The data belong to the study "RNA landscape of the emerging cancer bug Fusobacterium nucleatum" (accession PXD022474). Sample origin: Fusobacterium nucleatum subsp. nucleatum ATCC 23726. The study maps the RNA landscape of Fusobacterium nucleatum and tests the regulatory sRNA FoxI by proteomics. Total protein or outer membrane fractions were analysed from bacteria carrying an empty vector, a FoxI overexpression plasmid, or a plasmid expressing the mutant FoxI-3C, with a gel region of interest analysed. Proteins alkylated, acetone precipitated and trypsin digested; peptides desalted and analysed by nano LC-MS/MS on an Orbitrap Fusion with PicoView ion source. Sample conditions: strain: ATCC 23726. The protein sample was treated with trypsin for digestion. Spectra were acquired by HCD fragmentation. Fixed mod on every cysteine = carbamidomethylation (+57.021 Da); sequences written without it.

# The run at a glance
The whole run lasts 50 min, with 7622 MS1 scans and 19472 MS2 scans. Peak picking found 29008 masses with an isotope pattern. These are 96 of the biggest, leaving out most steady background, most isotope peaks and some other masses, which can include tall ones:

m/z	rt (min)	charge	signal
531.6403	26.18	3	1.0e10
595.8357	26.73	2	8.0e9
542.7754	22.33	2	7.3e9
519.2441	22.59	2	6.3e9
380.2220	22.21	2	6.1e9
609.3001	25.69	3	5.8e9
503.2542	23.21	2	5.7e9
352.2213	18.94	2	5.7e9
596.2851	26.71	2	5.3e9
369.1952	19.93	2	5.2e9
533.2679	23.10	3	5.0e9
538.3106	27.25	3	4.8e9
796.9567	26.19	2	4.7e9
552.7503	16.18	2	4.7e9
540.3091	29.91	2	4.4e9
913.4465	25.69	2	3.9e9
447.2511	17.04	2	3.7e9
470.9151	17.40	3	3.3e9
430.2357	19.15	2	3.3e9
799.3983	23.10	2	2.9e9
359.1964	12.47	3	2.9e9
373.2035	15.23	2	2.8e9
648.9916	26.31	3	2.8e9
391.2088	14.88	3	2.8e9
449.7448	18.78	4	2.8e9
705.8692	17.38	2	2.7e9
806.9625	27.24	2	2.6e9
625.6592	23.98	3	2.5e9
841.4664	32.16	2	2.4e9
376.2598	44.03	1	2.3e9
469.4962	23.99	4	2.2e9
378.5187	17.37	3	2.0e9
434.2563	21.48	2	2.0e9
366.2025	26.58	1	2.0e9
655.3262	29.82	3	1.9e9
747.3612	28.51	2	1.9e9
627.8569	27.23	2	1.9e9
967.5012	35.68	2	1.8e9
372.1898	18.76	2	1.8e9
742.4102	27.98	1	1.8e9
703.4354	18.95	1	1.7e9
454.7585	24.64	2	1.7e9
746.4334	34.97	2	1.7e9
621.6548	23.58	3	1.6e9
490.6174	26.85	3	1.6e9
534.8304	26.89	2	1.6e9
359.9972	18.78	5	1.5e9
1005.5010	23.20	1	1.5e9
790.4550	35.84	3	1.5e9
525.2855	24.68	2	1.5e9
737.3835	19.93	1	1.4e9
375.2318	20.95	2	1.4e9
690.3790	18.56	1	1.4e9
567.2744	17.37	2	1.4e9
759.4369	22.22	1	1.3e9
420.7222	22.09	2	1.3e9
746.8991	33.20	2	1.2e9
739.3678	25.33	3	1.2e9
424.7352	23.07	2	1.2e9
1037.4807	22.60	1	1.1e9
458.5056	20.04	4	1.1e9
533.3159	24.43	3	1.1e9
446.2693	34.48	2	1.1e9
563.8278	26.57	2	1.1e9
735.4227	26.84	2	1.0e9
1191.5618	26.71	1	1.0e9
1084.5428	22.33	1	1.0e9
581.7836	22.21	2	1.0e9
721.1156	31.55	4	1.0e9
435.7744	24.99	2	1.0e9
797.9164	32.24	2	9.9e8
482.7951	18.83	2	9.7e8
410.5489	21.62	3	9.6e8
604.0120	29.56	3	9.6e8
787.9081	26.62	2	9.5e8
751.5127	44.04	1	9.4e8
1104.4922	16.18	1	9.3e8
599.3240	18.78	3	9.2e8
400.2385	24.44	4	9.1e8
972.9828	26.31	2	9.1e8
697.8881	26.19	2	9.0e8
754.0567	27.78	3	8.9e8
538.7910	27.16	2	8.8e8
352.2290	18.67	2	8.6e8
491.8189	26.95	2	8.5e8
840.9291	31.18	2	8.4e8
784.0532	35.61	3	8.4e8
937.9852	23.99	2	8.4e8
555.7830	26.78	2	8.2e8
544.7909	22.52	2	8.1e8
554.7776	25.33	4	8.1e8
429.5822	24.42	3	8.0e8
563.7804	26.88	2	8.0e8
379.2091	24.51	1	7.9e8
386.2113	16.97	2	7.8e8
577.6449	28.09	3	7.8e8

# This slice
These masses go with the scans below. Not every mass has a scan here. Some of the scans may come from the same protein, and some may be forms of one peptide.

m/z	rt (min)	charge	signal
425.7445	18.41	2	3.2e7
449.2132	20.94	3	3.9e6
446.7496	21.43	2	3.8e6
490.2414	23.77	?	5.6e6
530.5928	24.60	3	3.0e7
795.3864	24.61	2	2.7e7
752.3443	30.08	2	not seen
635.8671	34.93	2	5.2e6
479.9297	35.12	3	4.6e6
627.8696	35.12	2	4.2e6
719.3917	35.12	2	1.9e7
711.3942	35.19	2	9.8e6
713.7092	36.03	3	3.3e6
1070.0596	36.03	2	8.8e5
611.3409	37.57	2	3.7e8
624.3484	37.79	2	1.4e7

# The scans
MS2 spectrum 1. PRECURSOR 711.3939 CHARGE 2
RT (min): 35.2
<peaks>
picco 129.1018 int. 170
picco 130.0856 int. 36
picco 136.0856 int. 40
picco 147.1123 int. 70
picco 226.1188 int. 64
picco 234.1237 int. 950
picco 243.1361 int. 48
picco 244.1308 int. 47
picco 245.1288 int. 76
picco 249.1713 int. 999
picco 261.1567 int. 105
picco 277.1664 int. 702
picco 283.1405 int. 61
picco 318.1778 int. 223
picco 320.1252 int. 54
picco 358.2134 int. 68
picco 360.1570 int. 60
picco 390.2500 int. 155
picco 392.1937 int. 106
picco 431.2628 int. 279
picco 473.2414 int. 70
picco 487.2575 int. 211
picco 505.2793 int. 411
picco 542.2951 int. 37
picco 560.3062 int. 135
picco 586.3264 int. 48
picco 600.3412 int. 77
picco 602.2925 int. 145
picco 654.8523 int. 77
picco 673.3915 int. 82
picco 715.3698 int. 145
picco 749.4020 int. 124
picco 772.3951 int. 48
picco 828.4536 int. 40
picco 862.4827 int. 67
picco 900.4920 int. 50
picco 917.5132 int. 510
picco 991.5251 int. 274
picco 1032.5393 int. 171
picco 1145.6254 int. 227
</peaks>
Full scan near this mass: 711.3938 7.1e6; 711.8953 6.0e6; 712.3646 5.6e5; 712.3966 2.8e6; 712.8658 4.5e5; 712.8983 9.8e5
Explained peaks: y1+ at 147.1123, y2+ at 261.1567, y3+ at 318.1778, y4+ at 431.2628, y5+ at 560.3062, y6+ at 673.3915, y8+ at 917.5132, y9+ at 1032.5393, y10+ at 1145.6254, b2+ at 277.1664, b3+ at 390.2500, b4+ at 505.2793, b6+ at 749.4020, b7+ at 862.4827, b8+ at 991.5251, y1-H2O+ at 129.1018, y1-NH3+ at 130.0856, y2-NH3+ at 244.1308, y5-H2O+ at 542.2951, y8-NH3+ at 900.4920, a2+ at 249.1713, int LE at 243.1361, int PF at 245.1288, int PFL at 358.2134, int DPF at 360.1570, int LDPF at 473.2414, int PFLE at 487.2575, int PFLEI at 600.3412
Call: [+26.0157]-LHLDPFLEIGNK
P(correct): 85%
Other possibilities: other, 15%
Source protein: DNA-directed RNA polymerase subunit alpha (rpoA, Q8RE44)

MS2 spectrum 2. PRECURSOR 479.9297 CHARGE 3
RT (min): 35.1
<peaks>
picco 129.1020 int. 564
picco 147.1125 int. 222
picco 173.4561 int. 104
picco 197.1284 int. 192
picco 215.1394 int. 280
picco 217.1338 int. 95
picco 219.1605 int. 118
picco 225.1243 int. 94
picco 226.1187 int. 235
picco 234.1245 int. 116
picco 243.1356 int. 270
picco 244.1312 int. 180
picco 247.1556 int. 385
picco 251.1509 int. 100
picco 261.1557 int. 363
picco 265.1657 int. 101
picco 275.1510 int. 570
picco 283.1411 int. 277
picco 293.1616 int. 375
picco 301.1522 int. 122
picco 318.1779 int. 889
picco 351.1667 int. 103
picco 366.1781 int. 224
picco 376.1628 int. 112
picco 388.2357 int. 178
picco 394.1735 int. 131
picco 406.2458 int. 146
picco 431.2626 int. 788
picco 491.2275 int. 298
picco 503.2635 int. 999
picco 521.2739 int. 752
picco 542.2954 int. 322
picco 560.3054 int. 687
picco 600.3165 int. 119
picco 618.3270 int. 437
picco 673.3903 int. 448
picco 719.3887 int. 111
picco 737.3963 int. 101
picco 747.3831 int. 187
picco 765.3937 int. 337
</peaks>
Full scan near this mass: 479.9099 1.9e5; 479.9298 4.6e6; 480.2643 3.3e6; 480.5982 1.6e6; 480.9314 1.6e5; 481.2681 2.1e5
Compared with scan 1, the neutral mass is about 15.99 Da heavier. The peaks in common include scan 1's y1+, y2+, y3+, y4+, y5+ and y6+. Moved by the same mass: scan 1's b2+ to 293.1616, b3+ to 406.2458, b4+ to 521.2739, b6+ to 765.3937.
Explained peaks: y1+ at 147.1125, y2+ at 261.1557, y3+ at 318.1779, y4+ at 431.2626, y5+ at 560.3054, y6+ at 673.3903, b2+ at 293.1616, b3+ at 406.2458, b4+ at 521.2739, b5+ at 618.3270, b6+ at 765.3937, y1-H2O+ at 129.1020, y2-NH3+ at 244.1312, y3-NH3+ at 301.1522, y5-H2O+ at 542.2954, b2-H2O+ at 275.1510, b3-H2O+ at 388.2357, b4-H2O+ at 503.2635, b5-H2O+ at 600.3165, b6-H2O+ at 747.3831, a2+ at 265.1657, a6+ at 737.3963, precursor++ at 719.3887, int LE-CO at 215.1394, int LE-H2O at 225.1243, int LE at 243.1356, int HL at 251.1509, int HLD at 366.1781
Call: [+42.0106]-LHLDPFLEIGNK
P(correct): 85%
Other possibilities: other, 15%
Source protein: DNA-directed RNA polymerase subunit alpha (rpoA, Q8RE44)

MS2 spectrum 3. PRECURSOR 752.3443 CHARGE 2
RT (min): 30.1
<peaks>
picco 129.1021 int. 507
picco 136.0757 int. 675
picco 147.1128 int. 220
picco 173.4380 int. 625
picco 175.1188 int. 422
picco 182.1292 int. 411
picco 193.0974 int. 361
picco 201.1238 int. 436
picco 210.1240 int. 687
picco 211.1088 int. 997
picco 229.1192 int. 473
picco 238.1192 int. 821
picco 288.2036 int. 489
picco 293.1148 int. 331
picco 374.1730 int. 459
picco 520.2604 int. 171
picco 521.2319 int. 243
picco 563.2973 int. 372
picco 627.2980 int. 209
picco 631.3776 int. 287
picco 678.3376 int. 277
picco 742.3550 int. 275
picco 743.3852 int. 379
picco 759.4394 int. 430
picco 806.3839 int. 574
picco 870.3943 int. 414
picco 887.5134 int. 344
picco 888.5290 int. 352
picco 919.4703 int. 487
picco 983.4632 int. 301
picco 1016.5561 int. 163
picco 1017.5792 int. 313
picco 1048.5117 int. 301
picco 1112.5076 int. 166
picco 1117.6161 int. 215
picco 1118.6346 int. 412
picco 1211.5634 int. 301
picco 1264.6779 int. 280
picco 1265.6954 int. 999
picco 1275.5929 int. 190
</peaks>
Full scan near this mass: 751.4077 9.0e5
Explained peaks: y1+ at 175.1188, y5+ at 627.2980, y7+ at 870.3943, y8+ at 983.4632, y9+ at 1112.5076, y10+ at 1275.5929, b2+ at 229.1192, b4+ at 521.2319, y5-CH4SO+ at 563.2973, y7-CH4SO+ at 806.3839, y8-CH4SO+ at 919.4703, y9-CH4SO+ at 1048.5117, b2-H2O+ at 211.1088, b3-H2O+ at 374.1730, a2+ at 201.1238, imm(Y) at 136.0757
Call: [+42.0106]-VSYEIQDTM[+15.9949]FGR
P(correct): 85%
Other possibilities: other, 15%
Source protein: DNA-directed RNA polymerase subunit alpha (rpoA, Q8RE44)

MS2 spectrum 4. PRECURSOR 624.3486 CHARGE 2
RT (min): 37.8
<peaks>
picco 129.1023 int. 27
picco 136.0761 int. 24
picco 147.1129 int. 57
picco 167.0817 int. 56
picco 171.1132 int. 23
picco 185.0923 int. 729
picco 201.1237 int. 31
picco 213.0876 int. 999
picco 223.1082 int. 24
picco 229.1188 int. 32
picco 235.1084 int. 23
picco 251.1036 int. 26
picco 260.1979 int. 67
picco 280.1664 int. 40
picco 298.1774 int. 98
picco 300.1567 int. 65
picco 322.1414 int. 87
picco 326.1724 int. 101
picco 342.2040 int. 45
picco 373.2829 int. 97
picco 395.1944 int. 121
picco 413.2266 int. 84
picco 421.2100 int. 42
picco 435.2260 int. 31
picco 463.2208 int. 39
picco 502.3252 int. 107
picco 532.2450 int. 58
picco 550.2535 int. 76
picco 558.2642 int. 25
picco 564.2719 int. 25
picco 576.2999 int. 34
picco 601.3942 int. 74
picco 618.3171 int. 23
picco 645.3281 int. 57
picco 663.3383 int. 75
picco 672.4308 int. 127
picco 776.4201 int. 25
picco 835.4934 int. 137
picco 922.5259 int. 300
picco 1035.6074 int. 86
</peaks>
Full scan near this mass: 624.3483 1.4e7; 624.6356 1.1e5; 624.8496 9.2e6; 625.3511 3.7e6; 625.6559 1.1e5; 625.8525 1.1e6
Explained peaks: y1+ at 147.1129, y2+ at 260.1979, y3+ at 373.2829, y4+ at 502.3252, y5+ at 601.3942, y6+ at 672.4308, y7+ at 835.4934, y8+ at 922.5259, y9+ at 1035.6074, b2+ at 213.0876, b3+ at 326.1724, y1-H2O+ at 129.1023, b4-H2O+ at 395.1944, a2+ at 185.0923, a3+ at 298.1774, int AV at 171.1132, int LS at 201.1237, int SY-CO at 223.1082, int VE at 229.1188, int YA at 235.1084, int SY at 251.1036, int AVE at 300.1567, int SYA at 322.1414, int VEL at 342.2040, int SYAV at 421.2100, int ALSY at 435.2260, int YAVE at 463.2208, imm(Y) at 136.0761
Call: [+26.0157]-DALSYAVELLK
P(correct): 45%
Other possibilities: [+26.0157]-DAISYAVELLK, 45%
Source protein: DNA-directed RNA polymerase subunit alpha (rpoA, Q8RE44)

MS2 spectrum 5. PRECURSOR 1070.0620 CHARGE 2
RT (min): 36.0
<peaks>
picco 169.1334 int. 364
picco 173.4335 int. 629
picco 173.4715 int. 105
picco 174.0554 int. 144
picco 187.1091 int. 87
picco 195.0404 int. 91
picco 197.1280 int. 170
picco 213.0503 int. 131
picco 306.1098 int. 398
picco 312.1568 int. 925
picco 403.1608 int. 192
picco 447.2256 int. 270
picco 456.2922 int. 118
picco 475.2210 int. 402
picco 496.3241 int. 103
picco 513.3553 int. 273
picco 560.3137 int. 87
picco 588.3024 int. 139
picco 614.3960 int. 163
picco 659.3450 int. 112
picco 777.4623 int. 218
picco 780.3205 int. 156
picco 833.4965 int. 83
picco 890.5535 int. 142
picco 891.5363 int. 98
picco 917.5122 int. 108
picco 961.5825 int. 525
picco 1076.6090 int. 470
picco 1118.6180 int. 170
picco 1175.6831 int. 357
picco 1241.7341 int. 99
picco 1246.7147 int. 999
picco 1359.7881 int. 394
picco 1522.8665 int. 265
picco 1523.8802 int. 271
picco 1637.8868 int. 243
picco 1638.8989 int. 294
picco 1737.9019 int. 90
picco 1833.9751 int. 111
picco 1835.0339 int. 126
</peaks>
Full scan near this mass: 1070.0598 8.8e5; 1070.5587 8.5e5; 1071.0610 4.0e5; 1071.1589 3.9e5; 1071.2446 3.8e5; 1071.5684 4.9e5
Explained peaks: y4+ at 513.3553, y5+ at 614.3960, y6+ at 777.4623, y7+ at 890.5535, y8+ at 961.5825, y9+ at 1076.6090, y10+ at 1175.6831, y11+ at 1246.7147, y12+ at 1359.7881, y13+ at 1522.8665, y14+ at 1637.8868, y16++ at 917.5122, b2+ at 306.1098, b3+ at 403.1608, b6+ at 780.3205, y4-NH3+ at 496.3241, int PV-CO at 169.1334, int PV at 197.1280, int PVD at 312.1568, int PVDY at 475.2210, int PVDYI at 588.3024, y13+ M+1 at 1523.8802, y14+ M+1 at 1638.8989
Call: DW[+3.9949]PVDYIAVDAIYTPIRK
P(correct): 90%
Source protein: DNA-directed RNA polymerase subunit alpha (rpoA, Q8RE44)

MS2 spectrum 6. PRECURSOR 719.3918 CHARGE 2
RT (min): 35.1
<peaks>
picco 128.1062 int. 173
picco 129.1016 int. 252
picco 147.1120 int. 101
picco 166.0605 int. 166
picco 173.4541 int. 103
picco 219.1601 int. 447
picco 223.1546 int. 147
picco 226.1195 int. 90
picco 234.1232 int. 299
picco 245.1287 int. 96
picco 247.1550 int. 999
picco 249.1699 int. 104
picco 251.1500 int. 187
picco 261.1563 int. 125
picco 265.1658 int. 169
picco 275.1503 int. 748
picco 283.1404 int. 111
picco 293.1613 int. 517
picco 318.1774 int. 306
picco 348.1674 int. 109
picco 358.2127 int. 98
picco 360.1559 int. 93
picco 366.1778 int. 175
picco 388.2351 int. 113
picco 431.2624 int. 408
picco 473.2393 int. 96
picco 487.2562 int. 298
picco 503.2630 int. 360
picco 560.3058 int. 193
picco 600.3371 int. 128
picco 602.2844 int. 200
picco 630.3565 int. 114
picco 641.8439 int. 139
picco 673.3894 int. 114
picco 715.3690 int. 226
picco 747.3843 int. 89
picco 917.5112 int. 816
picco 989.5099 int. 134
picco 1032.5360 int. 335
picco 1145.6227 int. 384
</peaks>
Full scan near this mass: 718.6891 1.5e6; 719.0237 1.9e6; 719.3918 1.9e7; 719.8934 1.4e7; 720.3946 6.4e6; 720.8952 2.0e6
Same neutral mass as scan 2, at another charge and at about the same time. The peaks in common include that scan's b2+, y1+, y2+, y3+, y4+, y5+ and y6+.
Explained peaks: y1+ at 147.1120, y2+ at 261.1563, y3+ at 318.1774, y4+ at 431.2624, y5+ at 560.3058, y6+ at 673.3894, y8+ at 917.5112, y9+ at 1032.5360, y10+ at 1145.6227, y11++ at 641.8439, b2+ at 293.1613, y1-H2O+ at 129.1016, b2-H2O+ at 275.1503, b3-H2O+ at 388.2351, b4-H2O+ at 503.2630, b6-H2O+ at 747.3843, b8-H2O+ at 989.5099, a1+ at 128.1062, a2+ at 265.1658, int HL-CO at 223.1546, int PF at 245.1287, int HL at 251.1500, int PFL at 358.2127, int DPF at 360.1559, int HLD at 366.1778, int LDPF at 473.2393, int PFLE at 487.2562, int PFLEI at 600.3371
Call: [+42.0106]-LHLDPFLEIGNK
P(correct): 85%
Other possibilities: other, 15%
Source protein: DNA-directed RNA polymerase subunit alpha (rpoA, Q8RE44)

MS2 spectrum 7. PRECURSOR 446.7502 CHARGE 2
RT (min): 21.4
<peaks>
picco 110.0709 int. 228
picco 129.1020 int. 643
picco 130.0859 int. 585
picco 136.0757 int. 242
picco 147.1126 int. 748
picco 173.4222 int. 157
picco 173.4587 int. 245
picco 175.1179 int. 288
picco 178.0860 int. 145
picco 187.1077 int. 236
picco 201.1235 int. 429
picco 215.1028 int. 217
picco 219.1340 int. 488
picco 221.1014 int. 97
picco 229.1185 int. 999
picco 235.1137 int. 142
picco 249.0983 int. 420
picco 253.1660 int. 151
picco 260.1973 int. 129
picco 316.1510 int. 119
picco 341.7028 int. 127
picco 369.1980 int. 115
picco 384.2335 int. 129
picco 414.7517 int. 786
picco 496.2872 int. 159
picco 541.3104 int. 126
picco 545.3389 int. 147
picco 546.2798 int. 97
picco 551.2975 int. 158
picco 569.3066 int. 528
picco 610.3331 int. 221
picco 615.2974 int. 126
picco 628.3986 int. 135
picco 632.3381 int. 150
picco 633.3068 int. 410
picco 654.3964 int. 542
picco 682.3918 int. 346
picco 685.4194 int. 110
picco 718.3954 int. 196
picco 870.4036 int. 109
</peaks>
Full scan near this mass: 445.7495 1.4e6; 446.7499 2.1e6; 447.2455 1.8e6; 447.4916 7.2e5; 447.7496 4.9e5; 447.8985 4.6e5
Explained peaks: y1+ at 147.1126, y2+ at 260.1973, b4+ at 546.2798, b5+ at 633.3068, y1-H2O+ at 129.1020, y1-NH3+ at 130.0859, b5-CH4SO+ at 569.3066, b5-H2O+ at 615.2974, b6-CH4SO+ at 682.3918, precursor-CH4SO++ at 414.7517
Call: [+42.0106]-RM[+15.9949]SLSIK
P(correct): 80%
Other possibilities: other, 20%
Source protein: DNA-directed RNA polymerase subunit alpha (rpoA, Q8RE44), if the peptide is right

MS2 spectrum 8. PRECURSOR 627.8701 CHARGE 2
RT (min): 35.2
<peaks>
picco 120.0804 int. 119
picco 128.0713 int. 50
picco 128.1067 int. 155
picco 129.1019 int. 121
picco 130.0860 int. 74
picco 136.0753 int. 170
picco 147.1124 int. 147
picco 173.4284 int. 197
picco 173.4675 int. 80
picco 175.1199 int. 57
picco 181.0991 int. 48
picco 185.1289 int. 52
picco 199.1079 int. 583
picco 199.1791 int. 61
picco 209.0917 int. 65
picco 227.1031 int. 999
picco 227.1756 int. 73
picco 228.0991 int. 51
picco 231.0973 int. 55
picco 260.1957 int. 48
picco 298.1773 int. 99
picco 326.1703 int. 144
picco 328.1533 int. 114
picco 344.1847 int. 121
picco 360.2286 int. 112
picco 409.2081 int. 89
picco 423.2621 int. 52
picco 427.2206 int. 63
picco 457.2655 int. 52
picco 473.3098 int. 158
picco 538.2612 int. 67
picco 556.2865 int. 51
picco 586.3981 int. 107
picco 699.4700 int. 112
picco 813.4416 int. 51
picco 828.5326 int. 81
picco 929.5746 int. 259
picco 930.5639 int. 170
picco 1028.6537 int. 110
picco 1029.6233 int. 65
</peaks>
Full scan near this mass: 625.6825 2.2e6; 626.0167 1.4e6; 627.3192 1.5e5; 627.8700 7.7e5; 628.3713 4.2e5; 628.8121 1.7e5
Explained peaks: y1+ at 147.1124, y3+ at 360.2286, y4+ at 473.3098, y5+ at 586.3981, y6+ at 699.4700, y7+ at 828.5326, y8+ at 929.5746, y9+ at 1028.6537, b2+ at 227.1031, b3+ at 326.1703, b4+ at 427.2206, y1-H2O+ at 129.1019, y1-NH3+ at 130.0860, b2-H2O+ at 209.0917, b4-H2O+ at 409.2081, b5-H2O+ at 538.2612, a1+ at 128.0713, a2+ at 199.1079, a3+ at 298.1773, int II at 227.1756, int TE at 231.0973, int TEI at 344.1847, int TEII at 457.2655
Call: [+26.0157]-EAVTEIILNVK
P(correct): 85%
Other possibilities: other, 15%
Source protein: DNA-directed RNA polymerase subunit alpha (rpoA, Q8RE44)

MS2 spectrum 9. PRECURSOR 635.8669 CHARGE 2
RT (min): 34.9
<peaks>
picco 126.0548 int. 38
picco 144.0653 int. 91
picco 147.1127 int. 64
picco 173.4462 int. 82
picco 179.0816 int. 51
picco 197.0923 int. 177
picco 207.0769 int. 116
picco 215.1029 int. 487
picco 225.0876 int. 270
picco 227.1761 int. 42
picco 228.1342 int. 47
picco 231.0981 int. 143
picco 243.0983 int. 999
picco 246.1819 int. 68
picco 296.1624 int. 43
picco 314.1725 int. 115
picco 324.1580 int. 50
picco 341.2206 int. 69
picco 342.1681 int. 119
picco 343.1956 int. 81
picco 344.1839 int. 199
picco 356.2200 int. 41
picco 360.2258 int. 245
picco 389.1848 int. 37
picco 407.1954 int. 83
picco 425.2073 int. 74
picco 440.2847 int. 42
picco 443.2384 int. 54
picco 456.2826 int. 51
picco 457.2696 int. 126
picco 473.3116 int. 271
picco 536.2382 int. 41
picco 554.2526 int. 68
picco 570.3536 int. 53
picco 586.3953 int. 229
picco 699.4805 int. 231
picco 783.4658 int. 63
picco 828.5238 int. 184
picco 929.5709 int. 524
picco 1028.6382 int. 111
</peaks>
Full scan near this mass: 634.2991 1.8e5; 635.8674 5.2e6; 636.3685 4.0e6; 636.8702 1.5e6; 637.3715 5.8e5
Relative to scan 8, this peptide measures about 15.99 Da heavier. The peaks in common include that scan's y1+, y3+, y4+, y5+, y6+, y7+, y8+ and y9+. Shifted by that mass: that scan's b2+ to 243.0983, b3+ to 342.1681.
Explained peaks: y1+ at 147.1127, y2+ at 246.1819, y3+ at 360.2258, y4+ at 473.3116, y5+ at 586.3953, y6+ at 699.4805, y7+ at 828.5238, y8+ at 929.5709, y9+ at 1028.6382, b2+ at 243.0983, b3+ at 342.1681, y3-NH3+ at 343.1956, y4-NH3+ at 456.2826, b2-H2O+ at 225.0876, b3-H2O+ at 324.1580, b4-H2O+ at 425.2073, b5-H2O+ at 554.2526, a1+ at 144.0653, a2+ at 215.1029, a3+ at 314.1725, int II at 227.1761, int LN at 228.1342, int TE at 231.0981, int ILN at 341.2206, int TEI at 344.1839, int EII at 356.2200, int TEII at 457.2696
Call: [+42.0106]-EAVTEIILNVK
P(correct): 80%
Other possibilities: other, 20%
Source protein: DNA-directed RNA polymerase subunit alpha (rpoA, Q8RE44), if the peptide is right

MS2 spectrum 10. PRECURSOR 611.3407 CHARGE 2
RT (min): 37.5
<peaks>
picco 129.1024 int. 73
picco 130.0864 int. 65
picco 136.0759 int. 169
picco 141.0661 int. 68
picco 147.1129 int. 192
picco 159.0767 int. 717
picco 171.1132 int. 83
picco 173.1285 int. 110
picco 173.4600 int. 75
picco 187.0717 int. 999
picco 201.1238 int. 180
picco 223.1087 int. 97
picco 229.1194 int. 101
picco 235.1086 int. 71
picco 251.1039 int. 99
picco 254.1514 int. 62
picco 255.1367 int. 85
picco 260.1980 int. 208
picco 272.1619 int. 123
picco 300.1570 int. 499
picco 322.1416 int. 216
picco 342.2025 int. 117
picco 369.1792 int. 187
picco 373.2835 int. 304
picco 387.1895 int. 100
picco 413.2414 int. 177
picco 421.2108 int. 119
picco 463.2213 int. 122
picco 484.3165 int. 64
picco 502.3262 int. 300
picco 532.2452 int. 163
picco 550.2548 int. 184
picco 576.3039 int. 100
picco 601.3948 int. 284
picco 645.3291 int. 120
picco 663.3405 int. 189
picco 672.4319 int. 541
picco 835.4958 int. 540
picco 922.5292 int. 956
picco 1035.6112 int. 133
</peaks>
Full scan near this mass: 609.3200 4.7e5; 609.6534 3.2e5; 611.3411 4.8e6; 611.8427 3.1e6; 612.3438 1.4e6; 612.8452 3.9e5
Explained peaks: y1+ at 147.1129, y2+ at 260.1980, y3+ at 373.2835, y4+ at 502.3262, y5+ at 601.3948, y6+ at 672.4319, y7+ at 835.4958, y8+ at 922.5292, y9+ at 1035.6112, b2+ at 187.0717, b3+ at 300.1570, b4+ at 387.1895, b5+ at 550.2548, y1-H2O+ at 129.1024, y1-NH3+ at 130.0864, y4-H2O+ at 484.3165, b4-H2O+ at 369.1792, b5-H2O+ at 532.2452, a2+ at 159.0767, a3+ at 272.1619, int AV at 171.1132, int LS-CO at 173.1285, int LS at 201.1238, int SY-CO at 223.1087, int VE at 229.1194, int YA at 235.1086, int SY at 251.1039, int SYA at 322.1416, int VEL at 342.2025, int AVEL at 413.2414, int SYAV at 421.2108, int YAVE at 463.2213, imm(Y) at 136.0759
Call: DALSYAVELLK
P(correct): 50%
Other possibilities: DAISYAVELLK, 50%
Source protein: DNA-directed RNA polymerase subunit alpha (rpoA, Q8RE44)

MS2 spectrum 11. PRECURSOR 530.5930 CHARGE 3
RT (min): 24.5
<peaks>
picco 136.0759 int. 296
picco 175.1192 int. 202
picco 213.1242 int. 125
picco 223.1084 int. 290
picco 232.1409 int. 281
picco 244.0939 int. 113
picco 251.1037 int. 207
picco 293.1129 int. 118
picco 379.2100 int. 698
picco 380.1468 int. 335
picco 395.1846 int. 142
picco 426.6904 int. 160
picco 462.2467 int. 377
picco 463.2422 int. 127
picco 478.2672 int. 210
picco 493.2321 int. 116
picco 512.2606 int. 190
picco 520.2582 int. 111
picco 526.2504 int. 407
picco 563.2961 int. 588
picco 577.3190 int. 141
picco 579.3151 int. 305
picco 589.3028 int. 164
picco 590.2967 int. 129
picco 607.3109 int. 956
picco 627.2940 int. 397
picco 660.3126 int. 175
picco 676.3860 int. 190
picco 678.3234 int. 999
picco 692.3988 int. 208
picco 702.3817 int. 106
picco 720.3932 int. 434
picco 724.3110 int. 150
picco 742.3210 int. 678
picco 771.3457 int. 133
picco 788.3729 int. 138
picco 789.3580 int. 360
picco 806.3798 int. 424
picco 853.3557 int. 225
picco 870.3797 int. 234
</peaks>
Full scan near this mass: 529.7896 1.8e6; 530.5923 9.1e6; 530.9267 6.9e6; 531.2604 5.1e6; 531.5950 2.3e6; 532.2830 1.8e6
Relative to scan 3, this peptide measures about 86.08 Da heavier. Recurring here: that scan's y1+, y5+ and y7+. Shifted by that mass: scan 3's b4+ to 607.3109 (b5+ here).
Explained peaks: y1+ at 175.1192, y2+ at 232.1409, y3+ at 379.2100, y4+ at 526.2504, y5+ at 627.2940, y6+ at 742.3210, y7+ at 870.3797, b4+ at 478.2672, b5+ at 607.3109, b6+ at 720.3932, y4-CH4SO+ at 462.2467, y5-CH4SO+ at 563.2961, y6-CH4SO+ at 678.3234, y6-H2O+ at 724.3110, y7-CH4SO+ at 806.3798, y7-NH3+ at 853.3557, y7-H2O++ at 426.6904, b5-H2O+ at 589.3028, b6-H2O+ at 702.3817, a5+ at 579.3151, a6+ at 692.3988, int SY-CO at 223.1084, int QD at 244.0939, int SY at 251.1037, int YE at 293.1129, int SYE at 380.1468, int SYEI at 493.2321, imm(Y) at 136.0759
Call: KVSYEIQDTM[+15.9949]FGR
P(correct): 99%
Source protein: DNA-directed RNA polymerase subunit alpha (rpoA, Q8RE44)

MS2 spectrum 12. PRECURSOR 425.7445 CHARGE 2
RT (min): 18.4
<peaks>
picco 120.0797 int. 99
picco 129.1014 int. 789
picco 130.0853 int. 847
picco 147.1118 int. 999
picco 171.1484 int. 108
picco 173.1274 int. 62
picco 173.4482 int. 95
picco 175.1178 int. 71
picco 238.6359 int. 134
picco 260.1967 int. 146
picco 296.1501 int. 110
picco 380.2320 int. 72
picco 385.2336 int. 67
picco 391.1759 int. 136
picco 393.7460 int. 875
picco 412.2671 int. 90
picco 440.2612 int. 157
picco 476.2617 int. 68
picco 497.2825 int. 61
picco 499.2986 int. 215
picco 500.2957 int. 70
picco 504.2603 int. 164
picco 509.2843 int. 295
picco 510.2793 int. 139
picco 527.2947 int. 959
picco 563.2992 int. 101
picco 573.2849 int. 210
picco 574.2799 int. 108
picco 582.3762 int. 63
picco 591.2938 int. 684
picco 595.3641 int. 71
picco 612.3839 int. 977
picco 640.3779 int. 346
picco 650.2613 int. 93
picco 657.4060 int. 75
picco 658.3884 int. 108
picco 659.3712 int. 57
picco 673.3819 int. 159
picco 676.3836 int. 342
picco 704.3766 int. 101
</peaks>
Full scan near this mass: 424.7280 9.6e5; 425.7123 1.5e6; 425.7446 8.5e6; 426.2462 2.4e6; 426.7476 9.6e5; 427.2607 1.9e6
Explained peaks: y1+ at 147.1118, y2+ at 260.1967, b3+ at 391.1759, b4+ at 504.2603, b5+ at 591.2938, b5++ at 296.1501, b6+ at 704.3766, y1-H2O+ at 129.1014, y1-NH3+ at 130.0853, b4-CH4SO+ at 440.2612, b5-CH4SO+ at 527.2947, b5-H2O+ at 573.2849, b6-CH4SO+ at 640.3779, a4+ at 476.2617, a5+ at 563.2992, a6+ at 676.3836, precursor-CH4SO++ at 393.7460
Call: RM[+15.9949]SLSIK
P(correct): 98%
Source protein: DNA-directed RNA polymerase subunit alpha (rpoA, Q8RE44)

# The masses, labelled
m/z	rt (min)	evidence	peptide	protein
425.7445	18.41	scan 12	RM[+15.9949]SLSIK	rpoA
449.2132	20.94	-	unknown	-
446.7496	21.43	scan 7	[+42.0106]-RM[+15.9949]SLSIK (uncertain)	rpoA, if the peptide is right
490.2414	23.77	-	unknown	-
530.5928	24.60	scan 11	KVSYEIQDTM[+15.9949]FGR	rpoA
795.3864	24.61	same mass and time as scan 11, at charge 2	KVSYEIQDTM[+15.9949]FGR	rpoA
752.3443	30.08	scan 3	[+42.0106]-VSYEIQDTM[+15.9949]FGR	rpoA
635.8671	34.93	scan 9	[+42.0106]-EAVTEIILNVK (uncertain)	rpoA, if the peptide is right
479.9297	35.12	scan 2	[+42.0106]-LHLDPFLEIGNK	rpoA
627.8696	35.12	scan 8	[+26.0157]-EAVTEIILNVK	rpoA
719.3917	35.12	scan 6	[+42.0106]-LHLDPFLEIGNK	rpoA
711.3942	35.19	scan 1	[+26.0157]-LHLDPFLEIGNK	rpoA
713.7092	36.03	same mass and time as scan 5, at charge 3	DW[+3.9949]PVDYIAVDAIYTPIRK	rpoA
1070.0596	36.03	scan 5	DW[+3.9949]PVDYIAVDAIYTPIRK	rpoA
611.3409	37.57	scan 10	DALSYAVELLK (I or L uncertain)	rpoA
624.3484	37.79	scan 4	[+26.0157]-DALSYAVELLK (I or L uncertain)	rpoA

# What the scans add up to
- Scans 1, 2, 3, 4, 5, 6, 8, 10, 11 and 12: 7 peptides of DNA-directed RNA polymerase subunit alpha (rpoA, Q8RE44). These scans cover residues 75-85, 98-104, 160-189 and 210-232 of its 326 residues. Scans 7 and 9 may belong here too.